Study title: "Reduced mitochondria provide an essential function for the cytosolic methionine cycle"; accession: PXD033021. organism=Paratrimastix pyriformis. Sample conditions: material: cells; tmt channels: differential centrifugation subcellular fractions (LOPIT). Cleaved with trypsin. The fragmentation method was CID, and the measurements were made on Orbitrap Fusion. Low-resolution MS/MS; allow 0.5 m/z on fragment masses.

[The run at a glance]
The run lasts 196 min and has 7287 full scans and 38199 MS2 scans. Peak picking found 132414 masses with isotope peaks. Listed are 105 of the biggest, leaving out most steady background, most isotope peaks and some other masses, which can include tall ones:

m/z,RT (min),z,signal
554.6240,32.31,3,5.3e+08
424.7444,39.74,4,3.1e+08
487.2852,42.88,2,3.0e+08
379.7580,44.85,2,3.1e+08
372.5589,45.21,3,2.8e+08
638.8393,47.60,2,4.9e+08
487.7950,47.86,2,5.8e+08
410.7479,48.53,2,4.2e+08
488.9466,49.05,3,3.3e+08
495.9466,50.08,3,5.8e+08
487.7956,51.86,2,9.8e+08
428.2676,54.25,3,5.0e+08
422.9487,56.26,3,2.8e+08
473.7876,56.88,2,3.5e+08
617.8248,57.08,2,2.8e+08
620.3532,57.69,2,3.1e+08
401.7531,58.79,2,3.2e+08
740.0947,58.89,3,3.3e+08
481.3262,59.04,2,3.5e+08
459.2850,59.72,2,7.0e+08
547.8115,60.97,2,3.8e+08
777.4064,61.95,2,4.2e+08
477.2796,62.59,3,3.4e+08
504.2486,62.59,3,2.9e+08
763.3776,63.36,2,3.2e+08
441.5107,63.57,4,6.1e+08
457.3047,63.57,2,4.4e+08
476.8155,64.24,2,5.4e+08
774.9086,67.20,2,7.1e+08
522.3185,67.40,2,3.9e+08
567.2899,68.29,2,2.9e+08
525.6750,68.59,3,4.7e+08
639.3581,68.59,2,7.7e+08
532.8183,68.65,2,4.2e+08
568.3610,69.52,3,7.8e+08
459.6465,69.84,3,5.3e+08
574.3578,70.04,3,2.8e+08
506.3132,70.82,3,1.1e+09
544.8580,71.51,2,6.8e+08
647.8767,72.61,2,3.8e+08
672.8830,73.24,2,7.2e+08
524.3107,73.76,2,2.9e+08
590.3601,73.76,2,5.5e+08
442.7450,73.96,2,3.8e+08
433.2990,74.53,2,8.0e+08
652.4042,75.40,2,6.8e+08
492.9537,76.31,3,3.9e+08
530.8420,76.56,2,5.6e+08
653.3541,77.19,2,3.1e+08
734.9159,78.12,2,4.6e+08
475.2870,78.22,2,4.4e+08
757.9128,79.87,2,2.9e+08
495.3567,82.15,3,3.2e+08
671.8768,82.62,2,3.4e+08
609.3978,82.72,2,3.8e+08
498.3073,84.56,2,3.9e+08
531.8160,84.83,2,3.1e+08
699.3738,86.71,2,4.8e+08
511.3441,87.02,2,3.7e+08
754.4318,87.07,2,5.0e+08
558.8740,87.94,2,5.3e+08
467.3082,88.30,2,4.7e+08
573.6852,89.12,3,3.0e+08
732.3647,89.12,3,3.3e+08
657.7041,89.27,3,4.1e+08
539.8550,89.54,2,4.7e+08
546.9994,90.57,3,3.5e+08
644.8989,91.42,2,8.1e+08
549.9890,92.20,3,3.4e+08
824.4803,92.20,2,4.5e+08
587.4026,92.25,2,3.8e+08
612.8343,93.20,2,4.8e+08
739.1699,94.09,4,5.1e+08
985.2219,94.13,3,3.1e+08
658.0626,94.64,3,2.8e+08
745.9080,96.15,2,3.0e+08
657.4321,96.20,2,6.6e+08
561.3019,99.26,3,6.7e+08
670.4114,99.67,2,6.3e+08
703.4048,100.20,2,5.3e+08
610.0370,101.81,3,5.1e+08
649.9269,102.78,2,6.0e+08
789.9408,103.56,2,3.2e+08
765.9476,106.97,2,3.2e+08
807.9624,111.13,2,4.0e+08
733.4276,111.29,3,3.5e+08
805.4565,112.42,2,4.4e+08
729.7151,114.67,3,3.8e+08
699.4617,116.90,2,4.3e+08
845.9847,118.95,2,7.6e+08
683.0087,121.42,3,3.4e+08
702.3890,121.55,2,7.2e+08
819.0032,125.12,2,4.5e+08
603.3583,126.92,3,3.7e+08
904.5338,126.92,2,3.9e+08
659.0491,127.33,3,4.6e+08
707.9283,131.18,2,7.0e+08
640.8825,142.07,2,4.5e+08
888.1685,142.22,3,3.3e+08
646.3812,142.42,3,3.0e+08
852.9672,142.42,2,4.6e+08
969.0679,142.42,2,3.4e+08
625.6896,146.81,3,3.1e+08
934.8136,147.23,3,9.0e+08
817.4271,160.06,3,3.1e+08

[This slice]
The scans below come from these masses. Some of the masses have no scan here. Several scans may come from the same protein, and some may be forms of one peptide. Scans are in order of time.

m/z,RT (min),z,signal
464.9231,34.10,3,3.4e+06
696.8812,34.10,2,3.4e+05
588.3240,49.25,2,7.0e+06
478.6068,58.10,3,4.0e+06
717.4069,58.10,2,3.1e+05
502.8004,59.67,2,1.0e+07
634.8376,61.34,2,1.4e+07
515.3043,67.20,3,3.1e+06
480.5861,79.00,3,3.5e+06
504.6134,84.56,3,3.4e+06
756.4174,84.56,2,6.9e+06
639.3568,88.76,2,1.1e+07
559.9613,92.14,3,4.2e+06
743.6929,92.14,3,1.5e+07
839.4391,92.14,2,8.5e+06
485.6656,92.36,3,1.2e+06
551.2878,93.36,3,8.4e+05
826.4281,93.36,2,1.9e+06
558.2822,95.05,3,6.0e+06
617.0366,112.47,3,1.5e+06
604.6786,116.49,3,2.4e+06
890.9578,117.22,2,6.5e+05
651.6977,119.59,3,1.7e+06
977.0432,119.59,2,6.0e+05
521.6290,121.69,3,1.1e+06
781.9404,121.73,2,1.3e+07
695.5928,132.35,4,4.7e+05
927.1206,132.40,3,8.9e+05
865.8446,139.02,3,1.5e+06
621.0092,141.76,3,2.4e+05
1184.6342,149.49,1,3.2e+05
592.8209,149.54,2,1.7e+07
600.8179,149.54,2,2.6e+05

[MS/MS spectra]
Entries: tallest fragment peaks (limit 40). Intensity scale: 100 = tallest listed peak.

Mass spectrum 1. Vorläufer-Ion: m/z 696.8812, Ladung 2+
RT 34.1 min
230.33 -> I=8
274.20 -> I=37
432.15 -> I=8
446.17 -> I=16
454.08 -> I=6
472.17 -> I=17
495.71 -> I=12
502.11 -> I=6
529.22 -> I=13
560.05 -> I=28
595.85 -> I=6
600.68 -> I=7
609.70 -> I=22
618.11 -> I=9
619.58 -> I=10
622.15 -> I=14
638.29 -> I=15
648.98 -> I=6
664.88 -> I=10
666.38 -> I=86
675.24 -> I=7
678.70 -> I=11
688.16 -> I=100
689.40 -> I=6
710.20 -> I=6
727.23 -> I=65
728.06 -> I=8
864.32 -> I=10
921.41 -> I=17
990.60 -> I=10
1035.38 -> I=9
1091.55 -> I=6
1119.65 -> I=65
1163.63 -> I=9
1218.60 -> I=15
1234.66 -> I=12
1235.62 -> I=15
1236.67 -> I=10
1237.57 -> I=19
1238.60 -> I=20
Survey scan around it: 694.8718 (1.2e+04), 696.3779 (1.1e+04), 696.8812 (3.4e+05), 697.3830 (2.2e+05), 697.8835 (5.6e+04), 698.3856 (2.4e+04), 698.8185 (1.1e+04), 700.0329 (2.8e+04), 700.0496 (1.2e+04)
Fragment ions: 274.20 = y2, 446.17 = b7++, 454.08 = b3-H2O, 472.17 = b3, 495.71 = b8++, 502.11 = y4, 529.22 = b4, 609.70 = b10++, 638.29 = a5, 666.38 = b5, 688.16 = precursor-H2O++, 710.20 = y6-NH3, 727.23 = y6, 728.06 = y6 13C, 864.32 = y7, 921.41 = y8, 990.60 = b8, 1035.38 = y9, 1091.55 = a9, 1119.65 = b9, 1218.60 = b10
Top candidate: [TMT6plex]-GANGHPQVEVR (prob. 0.99)
From: Xanthine dehydrogenase (PAPYR_7178, A0ABQ8UI25)

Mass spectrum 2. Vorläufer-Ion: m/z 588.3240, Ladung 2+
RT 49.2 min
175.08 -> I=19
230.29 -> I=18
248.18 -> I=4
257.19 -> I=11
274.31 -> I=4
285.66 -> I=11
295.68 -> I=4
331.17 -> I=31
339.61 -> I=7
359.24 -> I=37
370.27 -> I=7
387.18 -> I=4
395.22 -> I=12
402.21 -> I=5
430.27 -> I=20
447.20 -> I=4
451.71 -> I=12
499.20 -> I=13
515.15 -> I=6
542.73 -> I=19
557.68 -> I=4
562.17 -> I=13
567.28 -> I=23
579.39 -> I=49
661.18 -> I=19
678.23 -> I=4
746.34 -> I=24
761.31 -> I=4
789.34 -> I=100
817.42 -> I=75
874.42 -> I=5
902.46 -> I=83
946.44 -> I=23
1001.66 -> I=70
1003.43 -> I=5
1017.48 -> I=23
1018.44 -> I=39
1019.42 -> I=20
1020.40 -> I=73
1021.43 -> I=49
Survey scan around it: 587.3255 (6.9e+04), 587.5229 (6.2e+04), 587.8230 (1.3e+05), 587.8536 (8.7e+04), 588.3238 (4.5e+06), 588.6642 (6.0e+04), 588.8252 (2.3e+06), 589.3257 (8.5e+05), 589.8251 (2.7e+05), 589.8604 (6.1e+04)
Fragment ions: 175.08 = y1, 257.19 = y2-NH3, 274.31 = y2, 331.17 = a1, 359.24 = b1, 370.27 = y3-NH3, 387.18 = y3, 402.21 = a2, 430.27 = b2, 562.17 = a3, 579.39 = precursor-H2O++, 661.18 = b4, 746.34 = y6, 761.31 = a5, 789.34 = b5, 817.42 = y7, 874.42 = a6, 902.46 = b6, 1001.66 = b7
Top candidate: [TMT6plex]-EAC[Carbamidomethyl]AQIVR (prob. 0.99)
From: Xanthine dehydrogenase (PAPYR_7178, A0ABQ8UI25)

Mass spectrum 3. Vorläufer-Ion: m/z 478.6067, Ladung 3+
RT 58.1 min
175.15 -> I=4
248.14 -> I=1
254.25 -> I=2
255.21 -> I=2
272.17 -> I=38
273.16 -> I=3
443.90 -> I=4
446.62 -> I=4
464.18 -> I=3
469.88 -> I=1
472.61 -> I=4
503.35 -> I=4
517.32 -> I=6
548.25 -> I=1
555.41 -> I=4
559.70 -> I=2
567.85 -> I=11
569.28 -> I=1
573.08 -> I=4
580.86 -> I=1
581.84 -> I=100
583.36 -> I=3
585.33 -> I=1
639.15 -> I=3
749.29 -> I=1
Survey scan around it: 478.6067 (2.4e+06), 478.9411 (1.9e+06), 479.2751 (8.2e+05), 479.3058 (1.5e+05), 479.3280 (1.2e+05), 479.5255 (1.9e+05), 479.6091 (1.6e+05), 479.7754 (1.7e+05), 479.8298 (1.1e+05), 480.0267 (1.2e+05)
Fragment ions: 175.15 = y1, 255.21 = y2-NH3, 272.17 = y2, 443.90 = b6++, 472.61 = precursor-H2O+++, 517.32 = b7++, 581.84 = b8++, 749.29 = y6
Top candidate: [TMT6plex]-RVTVSNFEPR (prob. 0.99)
From: Xanthine dehydrogenase (PAPYR_7178, A0ABQ8UI25)

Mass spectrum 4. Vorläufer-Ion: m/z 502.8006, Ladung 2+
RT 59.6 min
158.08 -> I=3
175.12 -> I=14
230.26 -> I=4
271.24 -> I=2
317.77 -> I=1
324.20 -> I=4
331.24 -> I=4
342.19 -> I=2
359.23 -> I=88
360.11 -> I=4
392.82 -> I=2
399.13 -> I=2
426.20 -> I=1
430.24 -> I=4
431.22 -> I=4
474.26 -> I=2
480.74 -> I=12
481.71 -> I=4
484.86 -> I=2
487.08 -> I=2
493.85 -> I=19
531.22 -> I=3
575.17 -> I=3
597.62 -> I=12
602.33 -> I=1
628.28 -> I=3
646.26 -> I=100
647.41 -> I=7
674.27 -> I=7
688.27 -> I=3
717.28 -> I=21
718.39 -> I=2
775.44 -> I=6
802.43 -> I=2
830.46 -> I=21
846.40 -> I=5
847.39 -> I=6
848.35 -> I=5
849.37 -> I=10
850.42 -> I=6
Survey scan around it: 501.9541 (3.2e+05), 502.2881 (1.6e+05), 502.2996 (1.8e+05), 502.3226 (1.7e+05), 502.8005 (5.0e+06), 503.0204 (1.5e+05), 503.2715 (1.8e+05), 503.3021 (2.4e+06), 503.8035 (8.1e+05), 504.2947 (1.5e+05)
Fragment ions: 158.08 = y1-NH3, 175.12 = y1, 271.24 = y2-NH3, 331.24 = b1, 359.23 = y3, 360.11 = y3 13C, 430.24 = b2, 493.85 = precursor-H2O++, 531.22 = b3, 575.17 = y5, 628.28 = b4-H2O, 646.26 = b4, 647.41 = b4 13C, 674.27 = y6, 717.28 = b5, 718.39 = b5 13C, 802.43 = a6, 830.46 = b6
Top candidate: [TMT6plex]-TVTDALR (prob. 0.99)
From: Xanthine dehydrogenase (PAPYR_7178, A0ABQ8UI25)

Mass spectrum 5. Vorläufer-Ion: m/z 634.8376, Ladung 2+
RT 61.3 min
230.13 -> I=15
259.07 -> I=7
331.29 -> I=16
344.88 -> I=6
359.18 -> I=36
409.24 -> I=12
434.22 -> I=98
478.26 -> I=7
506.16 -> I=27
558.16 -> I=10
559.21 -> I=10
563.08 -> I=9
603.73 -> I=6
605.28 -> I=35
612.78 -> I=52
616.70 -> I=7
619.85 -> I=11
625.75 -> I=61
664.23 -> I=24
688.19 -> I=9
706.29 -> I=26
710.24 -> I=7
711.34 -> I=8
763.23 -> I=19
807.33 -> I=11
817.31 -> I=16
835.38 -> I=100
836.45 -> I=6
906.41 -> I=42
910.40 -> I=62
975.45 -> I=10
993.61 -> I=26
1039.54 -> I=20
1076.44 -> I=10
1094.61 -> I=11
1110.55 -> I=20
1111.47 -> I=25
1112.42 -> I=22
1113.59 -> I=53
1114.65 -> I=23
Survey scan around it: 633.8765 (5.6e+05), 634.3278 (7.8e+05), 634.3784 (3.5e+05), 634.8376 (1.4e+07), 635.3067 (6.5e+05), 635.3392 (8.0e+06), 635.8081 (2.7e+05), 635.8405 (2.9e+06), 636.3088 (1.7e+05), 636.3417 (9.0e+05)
Fragment ions: 259.07 = y2-NH3, 331.29 = a1, 359.18 = b1, 434.22 = y4, 478.26 = a2, 506.16 = b2, 563.08 = y5, 605.28 = b3, 625.75 = precursor-H2O++, 664.23 = y6, 706.29 = b4, 763.23 = y7, 817.31 = b5-H2O, 835.38 = b5, 836.45 = b5 13C, 906.41 = b6, 910.40 = y8, 975.45 = b7-H2O, 1076.44 = b8-H2O, 1094.61 = b8
Top candidate: [TMT6plex]-EFVTEASTR (prob. 0.99)
From: Xanthine dehydrogenase (PAPYR_7178, A0ABQ8UI25)

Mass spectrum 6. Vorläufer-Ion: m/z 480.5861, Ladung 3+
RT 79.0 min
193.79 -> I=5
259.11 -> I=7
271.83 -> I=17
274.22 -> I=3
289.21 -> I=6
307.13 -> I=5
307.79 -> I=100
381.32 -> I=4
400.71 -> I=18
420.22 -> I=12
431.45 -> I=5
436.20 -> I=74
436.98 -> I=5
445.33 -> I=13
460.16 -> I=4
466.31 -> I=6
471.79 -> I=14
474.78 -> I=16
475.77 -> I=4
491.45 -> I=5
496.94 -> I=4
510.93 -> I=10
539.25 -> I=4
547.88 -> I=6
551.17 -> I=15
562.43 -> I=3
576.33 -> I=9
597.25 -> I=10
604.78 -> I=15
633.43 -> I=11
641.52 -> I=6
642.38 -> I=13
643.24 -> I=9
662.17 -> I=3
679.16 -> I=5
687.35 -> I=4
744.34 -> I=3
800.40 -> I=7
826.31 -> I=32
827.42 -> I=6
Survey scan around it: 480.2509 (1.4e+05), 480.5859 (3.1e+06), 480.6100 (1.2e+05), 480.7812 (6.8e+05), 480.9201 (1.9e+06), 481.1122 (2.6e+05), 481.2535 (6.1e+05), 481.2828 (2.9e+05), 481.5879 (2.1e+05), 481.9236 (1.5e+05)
Fragment ions: 193.79 = b1++, 289.21 = y3, 307.79 = b3++, 381.32 = b4++, 420.22 = y4, 436.20 = b5-H2O++, 445.33 = b5++, 474.78 = precursor-H2O+++, 510.93 = b6++, 551.17 = y5, 576.33 = b7++, 597.25 = b3-NH3, 604.78 = b8++, 633.43 = b9++, 679.16 = y6, 744.34 = b4-NH3, 826.31 = y7, 827.42 = y7 13C
Top candidate: [TMT6plex]-RLDFQMMGGR (prob. 0.99)
From: Xanthine dehydrogenase (PAPYR_7178, A0ABQ8UI25)

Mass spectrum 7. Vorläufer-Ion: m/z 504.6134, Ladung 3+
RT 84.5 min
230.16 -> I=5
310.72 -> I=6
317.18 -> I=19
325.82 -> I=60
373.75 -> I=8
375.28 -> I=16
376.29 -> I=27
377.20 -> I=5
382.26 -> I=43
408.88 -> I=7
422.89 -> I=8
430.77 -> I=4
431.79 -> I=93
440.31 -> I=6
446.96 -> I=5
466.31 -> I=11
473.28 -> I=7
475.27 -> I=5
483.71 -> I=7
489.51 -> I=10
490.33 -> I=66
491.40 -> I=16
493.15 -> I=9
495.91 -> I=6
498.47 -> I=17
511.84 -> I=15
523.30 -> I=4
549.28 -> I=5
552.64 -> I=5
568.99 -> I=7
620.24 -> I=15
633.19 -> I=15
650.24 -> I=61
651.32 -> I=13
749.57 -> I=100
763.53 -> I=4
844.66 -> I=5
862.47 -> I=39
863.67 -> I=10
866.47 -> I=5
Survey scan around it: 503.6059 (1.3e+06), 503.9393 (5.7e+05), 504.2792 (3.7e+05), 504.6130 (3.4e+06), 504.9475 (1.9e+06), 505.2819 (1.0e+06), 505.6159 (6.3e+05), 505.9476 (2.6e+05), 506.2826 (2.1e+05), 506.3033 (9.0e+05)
Fragment ions: 310.72 = b4++, 325.82 = y3++, 375.28 = b5++, 376.29 = y1, 377.20 = y1 13C, 382.26 = y4++, 422.89 = b6-H2O++, 431.79 = b6++, 446.96 = y5++, 490.33 = y2, 491.40 = y2 13C, 511.84 = b7++, 549.28 = b3, 568.99 = b8++, 620.24 = b4, 633.19 = y3-NH3, 650.24 = y3, 651.32 = y3 13C, 749.57 = b5, 763.53 = y4, 862.47 = b6, 863.67 = b6 13C
Top candidate: [TMT6plex]-ATFAEIC[Carbamidomethyl]NK[TMT6plex] (prob. 0.99)
From: Xanthine dehydrogenase (PAPYR_7178, A0ABQ8UI25)

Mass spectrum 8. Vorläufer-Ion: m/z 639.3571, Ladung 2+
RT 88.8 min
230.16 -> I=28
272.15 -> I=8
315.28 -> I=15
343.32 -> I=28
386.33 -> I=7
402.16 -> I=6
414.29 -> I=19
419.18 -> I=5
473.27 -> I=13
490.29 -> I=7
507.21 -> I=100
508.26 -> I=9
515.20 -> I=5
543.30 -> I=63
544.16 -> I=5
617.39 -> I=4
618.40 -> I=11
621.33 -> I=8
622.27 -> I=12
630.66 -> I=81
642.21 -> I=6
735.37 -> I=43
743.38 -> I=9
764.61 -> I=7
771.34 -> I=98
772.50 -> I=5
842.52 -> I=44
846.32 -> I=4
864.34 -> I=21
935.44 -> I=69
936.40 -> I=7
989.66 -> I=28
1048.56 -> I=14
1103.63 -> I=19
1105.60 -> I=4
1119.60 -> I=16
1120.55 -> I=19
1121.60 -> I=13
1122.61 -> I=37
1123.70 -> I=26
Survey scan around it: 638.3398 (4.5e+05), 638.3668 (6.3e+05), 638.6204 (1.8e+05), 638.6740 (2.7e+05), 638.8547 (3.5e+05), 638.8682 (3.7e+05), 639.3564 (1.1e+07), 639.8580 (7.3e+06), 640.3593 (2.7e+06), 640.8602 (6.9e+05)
Fragment ions: 272.15 = y2-NH3, 315.28 = a1, 343.32 = b1, 386.33 = a2, 414.29 = b2, 419.18 = y3-NH3, 490.29 = y4-NH3, 507.21 = y4, 508.26 = y4 13C, 515.20 = a3, 543.30 = b3, 544.16 = b3 13C, 630.66 = precursor-H2O++, 735.37 = y6, 771.34 = b5, 772.50 = b5 13C, 842.52 = b6, 846.32 = y7-H2O, 864.34 = y7, 935.44 = y8, 936.40 = y8 13C, 989.66 = b7, 1103.63 = b8
Top candidate: [TMT6plex]-LAEVEAFNR (prob. 0.99)
From: Xanthine dehydrogenase (PAPYR_7178, A0ABQ8UI25)

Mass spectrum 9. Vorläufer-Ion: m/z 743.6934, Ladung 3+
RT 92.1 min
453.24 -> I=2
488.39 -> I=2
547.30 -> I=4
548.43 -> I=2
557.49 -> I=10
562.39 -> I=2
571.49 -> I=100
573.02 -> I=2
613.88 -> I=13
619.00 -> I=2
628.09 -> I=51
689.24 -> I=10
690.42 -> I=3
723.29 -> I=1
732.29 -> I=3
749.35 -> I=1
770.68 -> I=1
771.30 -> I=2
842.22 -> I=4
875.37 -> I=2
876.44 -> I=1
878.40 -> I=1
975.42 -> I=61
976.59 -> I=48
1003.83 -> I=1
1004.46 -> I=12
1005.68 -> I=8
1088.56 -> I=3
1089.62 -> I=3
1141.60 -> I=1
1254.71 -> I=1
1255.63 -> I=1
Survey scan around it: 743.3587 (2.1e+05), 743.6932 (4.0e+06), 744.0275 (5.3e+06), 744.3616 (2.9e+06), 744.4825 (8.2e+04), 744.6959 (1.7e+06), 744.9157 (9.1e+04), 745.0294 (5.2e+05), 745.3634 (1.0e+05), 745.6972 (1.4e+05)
Fragment ions: 488.39 = y9++, 547.30 = y5, 571.49 = b7++, 628.09 = b8++, 689.24 = b4, 690.42 = b4 13C, 749.35 = y7, 771.30 = y13++, 842.22 = b12++, 875.37 = b5, 876.44 = b5 13C, 878.40 = y8, 975.42 = y9, 976.59 = y9 13C, 1004.46 = b6, 1088.56 = y10
Top candidate: [TMT6plex]-DTQDWEHIPESDLTGTR (prob. 0.99)
From: Xanthine dehydrogenase (PAPYR_7178, A0ABQ8UI25)

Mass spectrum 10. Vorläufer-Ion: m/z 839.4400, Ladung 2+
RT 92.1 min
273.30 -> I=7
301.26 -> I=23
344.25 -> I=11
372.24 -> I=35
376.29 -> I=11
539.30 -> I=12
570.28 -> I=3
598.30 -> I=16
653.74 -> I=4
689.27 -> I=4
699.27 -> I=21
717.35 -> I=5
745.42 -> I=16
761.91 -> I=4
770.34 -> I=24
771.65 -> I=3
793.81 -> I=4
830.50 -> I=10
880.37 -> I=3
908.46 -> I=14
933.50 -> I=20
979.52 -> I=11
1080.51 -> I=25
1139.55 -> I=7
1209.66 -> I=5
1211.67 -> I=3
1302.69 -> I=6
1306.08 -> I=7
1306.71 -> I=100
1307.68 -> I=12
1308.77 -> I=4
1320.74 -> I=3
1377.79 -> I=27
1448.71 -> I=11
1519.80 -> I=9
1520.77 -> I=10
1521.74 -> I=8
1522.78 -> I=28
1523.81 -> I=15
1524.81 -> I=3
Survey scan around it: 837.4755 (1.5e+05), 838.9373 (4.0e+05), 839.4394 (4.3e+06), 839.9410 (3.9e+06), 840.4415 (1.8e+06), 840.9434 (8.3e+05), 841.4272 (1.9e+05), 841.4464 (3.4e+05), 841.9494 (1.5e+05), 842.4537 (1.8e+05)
Fragment ions: 273.30 = a1, 301.26 = b1, 344.25 = a2, 372.24 = b2, 376.29 = y1, 539.30 = y2, 570.28 = a4, 598.30 = b4, 653.74 = y8++, 689.27 = y9++, 699.27 = y3, 717.35 = a5, 745.42 = b5, 770.34 = y4, 830.50 = precursor-H2O++, 908.46 = b6, 933.50 = y5, 979.52 = b7, 1080.51 = y6, 1139.55 = b8, 1209.66 = y7, 1302.69 = b9, 1306.71 = y8, 1307.68 = y8 13C, 1377.79 = y9
Top candidate: [TMT6plex]-AAPEFYAC[Carbamidomethyl]YK[TMT6plex] (prob. 0.99)
From: Xanthine dehydrogenase (PAPYR_7178, A0ABQ8UI25)

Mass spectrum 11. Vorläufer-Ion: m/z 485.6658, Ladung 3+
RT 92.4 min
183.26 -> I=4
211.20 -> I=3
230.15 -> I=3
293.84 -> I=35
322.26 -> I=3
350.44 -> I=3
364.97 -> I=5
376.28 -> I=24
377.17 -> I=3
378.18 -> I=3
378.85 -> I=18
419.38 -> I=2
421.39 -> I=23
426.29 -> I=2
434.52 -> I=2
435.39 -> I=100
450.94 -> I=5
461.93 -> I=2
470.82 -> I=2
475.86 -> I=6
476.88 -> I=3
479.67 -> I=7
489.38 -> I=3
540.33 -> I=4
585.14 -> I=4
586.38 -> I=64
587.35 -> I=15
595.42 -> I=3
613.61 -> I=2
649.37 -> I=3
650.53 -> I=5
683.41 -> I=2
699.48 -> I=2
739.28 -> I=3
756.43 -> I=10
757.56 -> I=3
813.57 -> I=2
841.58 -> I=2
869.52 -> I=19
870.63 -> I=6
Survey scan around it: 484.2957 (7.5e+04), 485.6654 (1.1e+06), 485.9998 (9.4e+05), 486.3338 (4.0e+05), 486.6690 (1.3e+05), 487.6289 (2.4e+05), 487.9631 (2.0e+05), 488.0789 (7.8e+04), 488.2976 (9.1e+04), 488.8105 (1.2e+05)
Fragment ions: 293.84 = y3++, 322.26 = b4++, 350.44 = y4++, 376.28 = y1, 377.17 = y1 13C, 378.85 = b5++, 435.39 = b6++, 479.67 = precursor-H2O+++, 489.38 = y2, 540.33 = b8++, 586.38 = y3, 587.35 = y3 13C, 699.48 = y4, 756.43 = b5, 757.56 = b5 13C, 869.52 = b6, 870.63 = b6 13C
Top candidate: [TMT6plex]-RGISLIPLK[TMT6plex] (prob. 0.99)
From: Xanthine dehydrogenase (PAPYR_7178, A0ABQ8UI25)

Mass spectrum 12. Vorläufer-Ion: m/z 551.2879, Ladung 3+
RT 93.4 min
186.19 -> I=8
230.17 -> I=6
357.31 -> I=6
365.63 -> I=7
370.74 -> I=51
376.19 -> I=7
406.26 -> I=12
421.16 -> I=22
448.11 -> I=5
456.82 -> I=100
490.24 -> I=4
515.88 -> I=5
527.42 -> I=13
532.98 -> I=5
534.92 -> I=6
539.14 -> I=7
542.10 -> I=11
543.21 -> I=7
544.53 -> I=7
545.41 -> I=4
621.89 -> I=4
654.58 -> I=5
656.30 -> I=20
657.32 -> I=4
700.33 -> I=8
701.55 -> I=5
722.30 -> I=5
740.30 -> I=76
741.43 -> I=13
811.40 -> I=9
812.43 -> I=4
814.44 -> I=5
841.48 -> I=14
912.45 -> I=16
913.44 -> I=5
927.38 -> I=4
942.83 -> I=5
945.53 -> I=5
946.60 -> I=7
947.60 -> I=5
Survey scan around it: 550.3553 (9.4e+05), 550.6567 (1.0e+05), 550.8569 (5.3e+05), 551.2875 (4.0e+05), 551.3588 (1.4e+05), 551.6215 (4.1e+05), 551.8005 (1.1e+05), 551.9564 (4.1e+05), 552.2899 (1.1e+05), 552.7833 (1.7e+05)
Fragment ions: 370.74 = y7++, 406.26 = y8++, 421.16 = b6++, 456.82 = b7++, 527.42 = b3, 656.30 = b4, 657.32 = b4 13C, 722.30 = y7-H2O, 740.30 = y7, 741.43 = y7 13C, 811.40 = y8, 812.43 = y8 13C, 841.48 = b6, 912.45 = b7, 913.44 = b7 13C
Top candidate: [TMT6plex]-LAIEGQAPSDLGDH (prob. 0.90)
From: Xanthine dehydrogenase (PAPYR_7178, A0ABQ8UI25)

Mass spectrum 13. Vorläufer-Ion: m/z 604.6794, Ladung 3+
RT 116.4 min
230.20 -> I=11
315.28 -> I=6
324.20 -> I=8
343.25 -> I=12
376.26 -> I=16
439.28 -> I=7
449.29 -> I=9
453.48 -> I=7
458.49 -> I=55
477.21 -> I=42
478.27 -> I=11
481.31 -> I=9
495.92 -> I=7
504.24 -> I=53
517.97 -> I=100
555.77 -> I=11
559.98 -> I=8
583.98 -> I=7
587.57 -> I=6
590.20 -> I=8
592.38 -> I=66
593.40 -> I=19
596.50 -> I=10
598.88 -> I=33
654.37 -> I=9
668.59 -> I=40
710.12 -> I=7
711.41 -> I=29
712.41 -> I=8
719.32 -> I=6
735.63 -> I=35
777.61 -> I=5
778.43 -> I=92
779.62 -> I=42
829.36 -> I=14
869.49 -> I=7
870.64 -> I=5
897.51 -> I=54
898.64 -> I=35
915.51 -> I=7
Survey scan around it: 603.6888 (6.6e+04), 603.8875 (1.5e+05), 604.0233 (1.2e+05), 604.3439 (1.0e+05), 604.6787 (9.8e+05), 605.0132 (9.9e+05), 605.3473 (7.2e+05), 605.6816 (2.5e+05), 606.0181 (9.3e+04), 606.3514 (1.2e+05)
Fragment ions: 315.28 = a1, 343.25 = b1, 376.26 = y1, 449.29 = b6++ or y5-H2O++, 458.49 = y5++ or y9+++, 477.21 = y2, 478.27 = y2 13C, 517.97 = b7++, 592.38 = y3, 593.40 = y3 13C, 598.88 = precursor-H2O+++, 654.37 = b4, 668.59 = b9++, 711.41 = b5, 712.41 = b5 13C, 719.32 = b10++, 735.63 = y10++, 778.43 = y4, 779.62 = y4 13C, 897.51 = b6, 898.64 = b6 13C, 915.51 = y5
Top candidate: [TMT6plex]-LPTLGWHWDTK[TMT6plex] (prob. 0.99)
From: Xanthine dehydrogenase (PAPYR_7178, A0ABQ8UI25)

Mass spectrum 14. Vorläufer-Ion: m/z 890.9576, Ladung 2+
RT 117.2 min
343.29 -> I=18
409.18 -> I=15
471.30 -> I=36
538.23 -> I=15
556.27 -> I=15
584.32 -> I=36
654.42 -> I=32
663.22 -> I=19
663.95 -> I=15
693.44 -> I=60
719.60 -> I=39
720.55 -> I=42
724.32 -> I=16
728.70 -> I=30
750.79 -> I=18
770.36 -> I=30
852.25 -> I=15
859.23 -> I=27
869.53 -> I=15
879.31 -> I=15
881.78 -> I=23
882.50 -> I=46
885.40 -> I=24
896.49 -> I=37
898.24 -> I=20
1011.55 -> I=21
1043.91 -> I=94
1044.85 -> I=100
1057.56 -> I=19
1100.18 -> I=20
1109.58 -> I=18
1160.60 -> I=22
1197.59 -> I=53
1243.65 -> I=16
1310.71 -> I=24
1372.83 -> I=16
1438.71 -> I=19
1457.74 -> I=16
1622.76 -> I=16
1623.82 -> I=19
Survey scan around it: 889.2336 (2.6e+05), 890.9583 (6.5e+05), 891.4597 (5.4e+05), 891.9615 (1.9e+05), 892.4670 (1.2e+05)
Fragment ions: 343.29 = b1, 409.18 = y3, 471.30 = b2, 538.23 = y4, 556.27 = a3, 584.32 = b3, 724.32 = y6, 770.36 = b4, 879.31 = y8-NH3, 881.78 = precursor-H2O++, 885.40 = b5, 896.49 = y8, 1011.55 = y9, 1057.56 = b7, 1197.59 = y10, 1243.65 = b9, 1310.71 = y11, 1372.83 = b10, 1438.71 = y12
Top candidate: [TMT6plex]-LQIWDTAGQ[Deamidated]ESFR (prob. 0.98)
From: Ras-related protein Rab-2B (PAPYR_5833, A0ABQ8UGR3)

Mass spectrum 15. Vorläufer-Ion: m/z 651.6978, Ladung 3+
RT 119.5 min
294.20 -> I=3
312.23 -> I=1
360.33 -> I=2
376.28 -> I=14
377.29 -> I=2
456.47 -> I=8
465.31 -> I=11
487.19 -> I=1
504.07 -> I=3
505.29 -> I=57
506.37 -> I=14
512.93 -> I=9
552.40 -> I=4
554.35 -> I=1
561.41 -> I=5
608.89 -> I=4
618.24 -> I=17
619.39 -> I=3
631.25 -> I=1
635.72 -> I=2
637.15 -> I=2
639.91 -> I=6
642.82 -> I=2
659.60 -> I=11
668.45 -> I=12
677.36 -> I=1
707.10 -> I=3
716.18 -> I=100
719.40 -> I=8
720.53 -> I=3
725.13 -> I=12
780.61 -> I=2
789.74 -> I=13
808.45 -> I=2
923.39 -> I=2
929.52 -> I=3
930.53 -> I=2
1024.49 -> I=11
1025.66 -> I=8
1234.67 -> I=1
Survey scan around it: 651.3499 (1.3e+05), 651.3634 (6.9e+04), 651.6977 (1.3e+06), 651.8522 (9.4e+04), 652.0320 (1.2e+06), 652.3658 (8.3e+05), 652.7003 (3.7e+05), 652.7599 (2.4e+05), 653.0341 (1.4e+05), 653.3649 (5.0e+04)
Fragment ions: 360.33 = y4++, 376.28 = y1, 377.29 = y1 13C, 456.47 = y6-H2O++, 465.31 = y6++, 505.29 = y2, 506.37 = y2 13C, 512.93 = b7++, 552.40 = b8-H2O++, 561.41 = b8++, 608.89 = b9-H2O++, 618.24 = y3 or b9++, 659.60 = b10-H2O++, 668.45 = b10++, 677.36 = b4, 716.18 = b11-H2O++, 719.40 = y4, 720.53 = y4 13C, 725.13 = b11++, 780.61 = b12-H2O++, 789.74 = b12++, 923.39 = b6, 929.52 = y6, 930.53 = y6 13C, 1024.49 = b7, 1025.66 = b7 13C, 1234.67 = b9
Top candidate: [TMT6plex]-AQFTMDTPLTIEK[TMT6plex] (prob. 0.99)
From: Xanthine dehydrogenase (PAPYR_7178, A0ABQ8UI25)

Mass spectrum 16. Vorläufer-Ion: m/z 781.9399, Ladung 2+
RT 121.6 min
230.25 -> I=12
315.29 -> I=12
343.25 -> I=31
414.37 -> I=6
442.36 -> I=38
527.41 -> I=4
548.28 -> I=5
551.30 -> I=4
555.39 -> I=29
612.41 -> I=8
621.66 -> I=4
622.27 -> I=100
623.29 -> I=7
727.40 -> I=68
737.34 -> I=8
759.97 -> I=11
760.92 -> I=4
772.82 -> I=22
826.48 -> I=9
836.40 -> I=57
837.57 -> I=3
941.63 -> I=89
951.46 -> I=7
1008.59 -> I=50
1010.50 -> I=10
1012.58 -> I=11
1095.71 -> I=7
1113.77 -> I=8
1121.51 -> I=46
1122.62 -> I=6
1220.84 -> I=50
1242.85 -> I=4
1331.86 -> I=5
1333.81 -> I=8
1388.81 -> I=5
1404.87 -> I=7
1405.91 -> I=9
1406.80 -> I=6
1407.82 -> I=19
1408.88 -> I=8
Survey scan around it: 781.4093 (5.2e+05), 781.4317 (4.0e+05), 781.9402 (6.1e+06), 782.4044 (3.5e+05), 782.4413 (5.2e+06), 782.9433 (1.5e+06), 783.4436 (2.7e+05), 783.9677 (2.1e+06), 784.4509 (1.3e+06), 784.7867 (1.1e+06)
Fragment ions: 315.29 = a1, 343.25 = b1, 414.37 = a2, 442.36 = b2, 527.41 = a3, 551.30 = y5, 555.39 = b3, 612.41 = b4, 622.27 = y6, 623.29 = y6 13C, 727.40 = b5, 737.34 = y7, 772.82 = precursor-H2O++, 826.48 = b6, 836.40 = y8, 837.57 = y8 13C, 941.63 = b7, 951.46 = y9, 1008.59 = y10, 1012.58 = b8, 1095.71 = b9-H2O, 1113.77 = b9, 1121.51 = y11, 1122.62 = y11 13C, 1220.84 = y12, 1242.85 = b10-H2O, 1331.86 = b11, 1388.81 = b12
Top candidate: [TMT6plex]-LVLGDVDATFAGR (prob. 0.99)
From: Xanthine dehydrogenase (PAPYR_7178, A0ABQ8UI25)

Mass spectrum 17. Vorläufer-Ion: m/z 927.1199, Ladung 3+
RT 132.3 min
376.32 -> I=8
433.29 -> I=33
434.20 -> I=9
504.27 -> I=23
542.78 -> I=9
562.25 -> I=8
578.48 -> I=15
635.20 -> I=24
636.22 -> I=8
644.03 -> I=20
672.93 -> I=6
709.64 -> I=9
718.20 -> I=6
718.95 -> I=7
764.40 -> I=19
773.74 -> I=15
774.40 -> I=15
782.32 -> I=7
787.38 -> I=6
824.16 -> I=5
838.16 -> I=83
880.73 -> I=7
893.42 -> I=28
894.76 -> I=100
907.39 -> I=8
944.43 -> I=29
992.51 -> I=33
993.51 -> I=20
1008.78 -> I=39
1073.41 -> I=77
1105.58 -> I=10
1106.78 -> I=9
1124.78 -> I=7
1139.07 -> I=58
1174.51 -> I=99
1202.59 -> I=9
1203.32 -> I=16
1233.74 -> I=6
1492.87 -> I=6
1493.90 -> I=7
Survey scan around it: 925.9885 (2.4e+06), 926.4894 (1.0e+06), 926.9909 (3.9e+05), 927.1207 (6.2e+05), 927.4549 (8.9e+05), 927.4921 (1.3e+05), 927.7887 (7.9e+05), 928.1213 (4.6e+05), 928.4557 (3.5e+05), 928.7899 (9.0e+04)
Fragment ions: 376.32 = y1, 433.29 = y2, 504.27 = y3, 542.78 = b8++, 562.25 = b4, 578.48 = b9++, 644.03 = b10++, 672.93 = y10-H2O++, 709.64 = b11++, 764.40 = y5, 773.74 = b12++, 787.38 = b6, 838.16 = b13++, 893.42 = y6, 894.76 = b14++, 907.39 = b7-NH3, 944.43 = b15++, 992.51 = y7, 993.51 = y7 13C, 1008.78 = b16++, 1073.41 = b17++, 1105.58 = y8, 1174.51 = b19++, 1202.59 = b20++, 1233.74 = y9, 1493.90 = y11
Top candidate: [TMT6plex]-GFGAPQHC[Carbamidomethyl]AMMEQIVEEMAGK[TMT6plex] (prob. 0.99)
From: Xanthine dehydrogenase (PAPYR_7178, A0ABQ8UI25)

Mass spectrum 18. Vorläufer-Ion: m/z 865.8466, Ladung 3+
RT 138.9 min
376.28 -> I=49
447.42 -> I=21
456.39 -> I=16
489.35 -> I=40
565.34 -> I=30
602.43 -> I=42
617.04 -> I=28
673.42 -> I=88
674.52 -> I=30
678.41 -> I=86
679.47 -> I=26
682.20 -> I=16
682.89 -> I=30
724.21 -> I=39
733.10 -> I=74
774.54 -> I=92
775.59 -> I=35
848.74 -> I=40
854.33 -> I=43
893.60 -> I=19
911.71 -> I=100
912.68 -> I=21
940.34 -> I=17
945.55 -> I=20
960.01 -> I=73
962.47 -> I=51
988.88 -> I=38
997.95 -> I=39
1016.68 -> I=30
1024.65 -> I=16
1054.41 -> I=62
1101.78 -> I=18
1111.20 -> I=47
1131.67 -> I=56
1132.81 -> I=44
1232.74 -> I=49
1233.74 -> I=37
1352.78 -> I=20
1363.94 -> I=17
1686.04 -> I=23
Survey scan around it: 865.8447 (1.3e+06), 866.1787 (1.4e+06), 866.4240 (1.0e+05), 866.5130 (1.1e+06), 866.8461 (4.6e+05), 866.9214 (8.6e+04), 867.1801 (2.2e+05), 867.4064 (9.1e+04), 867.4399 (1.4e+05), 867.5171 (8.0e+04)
Fragment ions: 376.28 = y1, 456.39 = y6++, 489.35 = y2, 565.34 = b3, 602.43 = y3, 617.04 = b10++, 673.42 = y4, 674.52 = y4 13C, 678.41 = b4, 679.47 = b4 13C, 682.89 = y10++, 733.10 = y11++, 774.54 = y5, 775.59 = y5 13C, 893.60 = y6-H2O, 911.71 = b15++ or y6, 945.55 = b7, 960.01 = y16++, 962.47 = b16++, 997.95 = b17++, 1016.68 = b8, 1024.65 = y7, 1054.41 = b18++, 1101.78 = b19-H2O++, 1131.67 = b9, 1132.81 = b9 13C, 1232.74 = b10, 1233.74 = b10 13C, 1363.94 = y10
Top candidate: [TMT6plex]-TYALPGLADTPLELHTALLK[TMT6plex] (prob. 0.99)
From: Xanthine dehydrogenase (PAPYR_7178, A0ABQ8UI25)

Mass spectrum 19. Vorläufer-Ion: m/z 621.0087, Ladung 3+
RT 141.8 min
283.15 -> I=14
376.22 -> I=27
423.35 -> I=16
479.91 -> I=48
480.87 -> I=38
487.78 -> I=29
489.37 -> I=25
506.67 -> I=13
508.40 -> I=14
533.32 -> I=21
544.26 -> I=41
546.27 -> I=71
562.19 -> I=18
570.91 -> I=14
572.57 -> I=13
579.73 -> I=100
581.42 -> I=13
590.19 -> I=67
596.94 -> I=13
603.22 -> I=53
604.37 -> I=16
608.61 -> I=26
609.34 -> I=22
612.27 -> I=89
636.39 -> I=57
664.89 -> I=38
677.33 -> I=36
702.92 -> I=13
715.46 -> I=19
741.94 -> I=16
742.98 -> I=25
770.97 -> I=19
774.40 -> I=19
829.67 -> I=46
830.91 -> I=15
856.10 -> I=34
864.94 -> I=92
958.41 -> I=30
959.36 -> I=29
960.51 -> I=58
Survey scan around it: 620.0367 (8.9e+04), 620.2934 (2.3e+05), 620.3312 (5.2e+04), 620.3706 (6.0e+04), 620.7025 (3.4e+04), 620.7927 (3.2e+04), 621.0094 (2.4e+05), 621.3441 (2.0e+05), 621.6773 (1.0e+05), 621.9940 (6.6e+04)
Fragment ions: 487.78 = b8++, 533.32 = y5, 544.26 = b9++, 570.91 = b10-H2O++, 579.73 = b10++, 590.19 = y6, 636.39 = b11++, 664.89 = b12++, 715.46 = b13++, 770.97 = b14-H2O++, 774.40 = y8, 829.67 = b15++, 856.10 = b16-H2O++, 864.94 = b16++
Top candidate: [TMT6plex]-SVSTLAGELAIGTEVAN (prob. 0.90)
From: Xanthine dehydrogenase (PAPYR_7178, A0ABQ8UI25)

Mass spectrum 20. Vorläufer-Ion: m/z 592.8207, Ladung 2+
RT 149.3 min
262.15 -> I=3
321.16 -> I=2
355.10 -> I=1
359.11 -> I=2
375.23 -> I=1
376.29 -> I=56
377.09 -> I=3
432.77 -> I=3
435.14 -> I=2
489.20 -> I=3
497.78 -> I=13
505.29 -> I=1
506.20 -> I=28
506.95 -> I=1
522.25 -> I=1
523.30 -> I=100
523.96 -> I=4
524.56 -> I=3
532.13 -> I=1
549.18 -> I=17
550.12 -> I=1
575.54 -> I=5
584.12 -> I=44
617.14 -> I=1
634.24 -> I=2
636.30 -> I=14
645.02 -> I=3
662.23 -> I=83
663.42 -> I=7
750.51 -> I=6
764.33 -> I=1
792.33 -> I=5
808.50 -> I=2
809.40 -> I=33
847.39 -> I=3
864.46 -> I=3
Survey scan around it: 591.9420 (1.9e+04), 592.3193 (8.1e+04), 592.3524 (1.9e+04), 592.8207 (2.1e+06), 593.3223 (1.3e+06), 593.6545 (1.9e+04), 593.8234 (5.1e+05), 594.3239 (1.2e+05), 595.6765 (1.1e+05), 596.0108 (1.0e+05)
Fragment ions: 376.29 = y1, 377.09 = y1 13C, 432.77 = y5++, 435.14 = b3, 497.78 = y6-NH3++ or y6-H2O++, 506.20 = y6++ or y2-NH3, 523.30 = y2, 549.18 = b4, 550.12 = b4 13C, 584.12 = precursor-H2O++, 634.24 = a5, 636.30 = y3, 662.23 = b5, 663.42 = b5 13C, 750.51 = y4, 792.33 = b6-NH3, 809.40 = b6, 847.39 = y5-NH3, 864.46 = y5
Top candidate: [Acetyl]-MFNNLFK[TMT6plex] (prob. 0.99)
From: Ras-related protein Rab-2B (PAPYR_5833, A0ABQ8UGR3)

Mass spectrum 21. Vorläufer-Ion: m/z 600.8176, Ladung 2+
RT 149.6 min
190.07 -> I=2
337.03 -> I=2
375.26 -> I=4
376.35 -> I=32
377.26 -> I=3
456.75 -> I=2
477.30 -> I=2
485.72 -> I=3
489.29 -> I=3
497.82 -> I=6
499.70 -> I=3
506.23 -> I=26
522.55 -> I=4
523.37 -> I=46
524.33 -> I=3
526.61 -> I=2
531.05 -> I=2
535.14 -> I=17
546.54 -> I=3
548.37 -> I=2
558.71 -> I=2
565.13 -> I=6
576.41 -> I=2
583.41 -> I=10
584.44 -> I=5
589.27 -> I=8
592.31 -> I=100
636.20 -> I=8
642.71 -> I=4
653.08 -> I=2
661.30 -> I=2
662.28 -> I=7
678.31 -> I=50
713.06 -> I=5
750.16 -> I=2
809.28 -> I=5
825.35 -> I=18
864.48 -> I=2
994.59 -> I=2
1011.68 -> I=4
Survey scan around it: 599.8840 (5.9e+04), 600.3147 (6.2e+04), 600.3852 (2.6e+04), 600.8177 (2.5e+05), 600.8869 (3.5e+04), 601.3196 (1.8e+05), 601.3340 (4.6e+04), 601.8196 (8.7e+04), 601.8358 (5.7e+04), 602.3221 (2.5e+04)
Relative to scan 20, this peptide measures about 15.99 Da heavier. Recurring here: that scan's y1, y2 and y5. Shifted by that mass: scan 20's b4 to 565.13, b5 to 678.31, b6 to 825.35.
Fragment ions: 190.07 = b1, 376.35 = y1, 377.26 = y1 13C, 506.23 = y6++ or y2-NH3, 523.37 = y2, 524.33 = y2 13C, 565.13 = b4, 592.31 = precursor-H2O++, 661.30 = b5-NH3, 678.31 = b5, 825.35 = b6, 864.48 = y5, 994.59 = y6-NH3, 1011.68 = y6
Top candidate: [Acetyl]-M[Oxidation]FNNLFK[TMT6plex] (prob. 0.99)
From: Ras-related protein Rab-2B (PAPYR_5833, A0ABQ8UGR3)

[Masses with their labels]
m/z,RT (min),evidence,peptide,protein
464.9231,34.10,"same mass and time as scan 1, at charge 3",[TMT6plex]-GANGHPQVEVR,Xanthine dehydrogenase (A0ABQ8UI25)
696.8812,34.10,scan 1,[TMT6plex]-GANGHPQVEVR,Xanthine dehydrogenase (A0ABQ8UI25)
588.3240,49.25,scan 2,[TMT6plex]-EAC[Carbamidomethyl]AQIVR,Xanthine dehydrogenase (A0ABQ8UI25)
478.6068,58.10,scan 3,[TMT6plex]-RVTVSNFEPR,Xanthine dehydrogenase (A0ABQ8UI25)
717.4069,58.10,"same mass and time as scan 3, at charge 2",[TMT6plex]-RVTVSNFEPR,Xanthine dehydrogenase (A0ABQ8UI25)
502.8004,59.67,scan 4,[TMT6plex]-TVTDALR,Xanthine dehydrogenase (A0ABQ8UI25)
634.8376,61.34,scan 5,[TMT6plex]-EFVTEASTR,Xanthine dehydrogenase (A0ABQ8UI25)
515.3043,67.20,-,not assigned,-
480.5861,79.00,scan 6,[TMT6plex]-RLDFQMMGGR,Xanthine dehydrogenase (A0ABQ8UI25)
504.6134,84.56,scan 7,[TMT6plex]-ATFAEIC[Carbamidomethyl]NK[TMT6plex],Xanthine dehydrogenase (A0ABQ8UI25)
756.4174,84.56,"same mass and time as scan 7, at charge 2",[TMT6plex]-ATFAEIC[Carbamidomethyl]NK[TMT6plex],Xanthine dehydrogenase (A0ABQ8UI25)
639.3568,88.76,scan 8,[TMT6plex]-LAEVEAFNR,Xanthine dehydrogenase (A0ABQ8UI25)
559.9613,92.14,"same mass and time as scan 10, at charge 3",[TMT6plex]-AAPEFYAC[Carbamidomethyl]YK[TMT6plex],Xanthine dehydrogenase (A0ABQ8UI25)
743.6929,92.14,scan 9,[TMT6plex]-DTQDWEHIPESDLTGTR,Xanthine dehydrogenase (A0ABQ8UI25)
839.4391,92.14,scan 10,[TMT6plex]-AAPEFYAC[Carbamidomethyl]YK[TMT6plex],Xanthine dehydrogenase (A0ABQ8UI25)
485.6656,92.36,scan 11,[TMT6plex]-RGISLIPLK[TMT6plex],Xanthine dehydrogenase (A0ABQ8UI25)
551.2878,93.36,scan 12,[TMT6plex]-LAIEGQAPSDLGDH,Xanthine dehydrogenase (A0ABQ8UI25)
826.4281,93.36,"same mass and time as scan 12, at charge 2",[TMT6plex]-LAIEGQAPSDLGDH,Xanthine dehydrogenase (A0ABQ8UI25)
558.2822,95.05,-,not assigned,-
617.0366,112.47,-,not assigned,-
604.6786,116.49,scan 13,[TMT6plex]-LPTLGWHWDTK[TMT6plex],Xanthine dehydrogenase (A0ABQ8UI25)
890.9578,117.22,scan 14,[TMT6plex]-LQIWDTAGQ[Deamidated]ESFR,Ras-related protein Rab-2B (A0ABQ8UGR3)
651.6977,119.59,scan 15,[TMT6plex]-AQFTMDTPLTIEK[TMT6plex],Xanthine dehydrogenase (A0ABQ8UI25)
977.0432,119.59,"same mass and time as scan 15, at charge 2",[TMT6plex]-AQFTMDTPLTIEK[TMT6plex],Xanthine dehydrogenase (A0ABQ8UI25)
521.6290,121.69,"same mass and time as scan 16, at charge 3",[TMT6plex]-LVLGDVDATFAGR,Xanthine dehydrogenase (A0ABQ8UI25)
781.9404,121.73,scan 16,[TMT6plex]-LVLGDVDATFAGR,Xanthine dehydrogenase (A0ABQ8UI25)
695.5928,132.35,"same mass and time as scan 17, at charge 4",[TMT6plex]-GFGAPQHC[Carbamidomethyl]AMMEQIVEEMAGK[TMT6plex],Xanthine dehydrogenase (A0ABQ8UI25)
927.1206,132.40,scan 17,[TMT6plex]-GFGAPQHC[Carbamidomethyl]AMMEQIVEEMAGK[TMT6plex],Xanthine dehydrogenase (A0ABQ8UI25)
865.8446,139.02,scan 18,[TMT6plex]-TYALPGLADTPLELHTALLK[TMT6plex],Xanthine dehydrogenase (A0ABQ8UI25)
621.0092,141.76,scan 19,[TMT6plex]-SVSTLAGELAIGTEVAN,Xanthine dehydrogenase (A0ABQ8UI25)
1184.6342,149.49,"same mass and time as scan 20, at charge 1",[Acetyl]-MFNNLFK[TMT6plex],Ras-related protein Rab-2B (A0ABQ8UGR3)
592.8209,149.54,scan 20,[Acetyl]-MFNNLFK[TMT6plex],Ras-related protein Rab-2B (A0ABQ8UGR3)
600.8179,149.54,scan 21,[Acetyl]-M[Oxidation]FNNLFK[TMT6plex],Ras-related protein Rab-2B (A0ABQ8UGR3)

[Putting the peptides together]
- Scans 1, 2, 3, 4, 5, 6, 7, 8, 9, 10, 11, 12, 13, 15, 16, 17, 18 and 19: 18 peptides of Xanthine dehydrogenase (PAPYR_7178, A0ABQ8UI25). These scans cover residues 12-21, 154-169, 256-272, 289-299, 332-341, 512-528, 669-681, 785-794, 868-888, 954-962, 969-977, 1065-1072, 1084-1092, 1108-1118, 1199-1218, 1262-1274 and 1277-1290 of its 1290 residues.
- Scans 14, 20 and 21: 2 peptides of Ras-related protein Rab-2B (PAPYR_5833, A0ABQ8UGR3). These scans cover residues 1-7 and 56-68 of its 202 residues.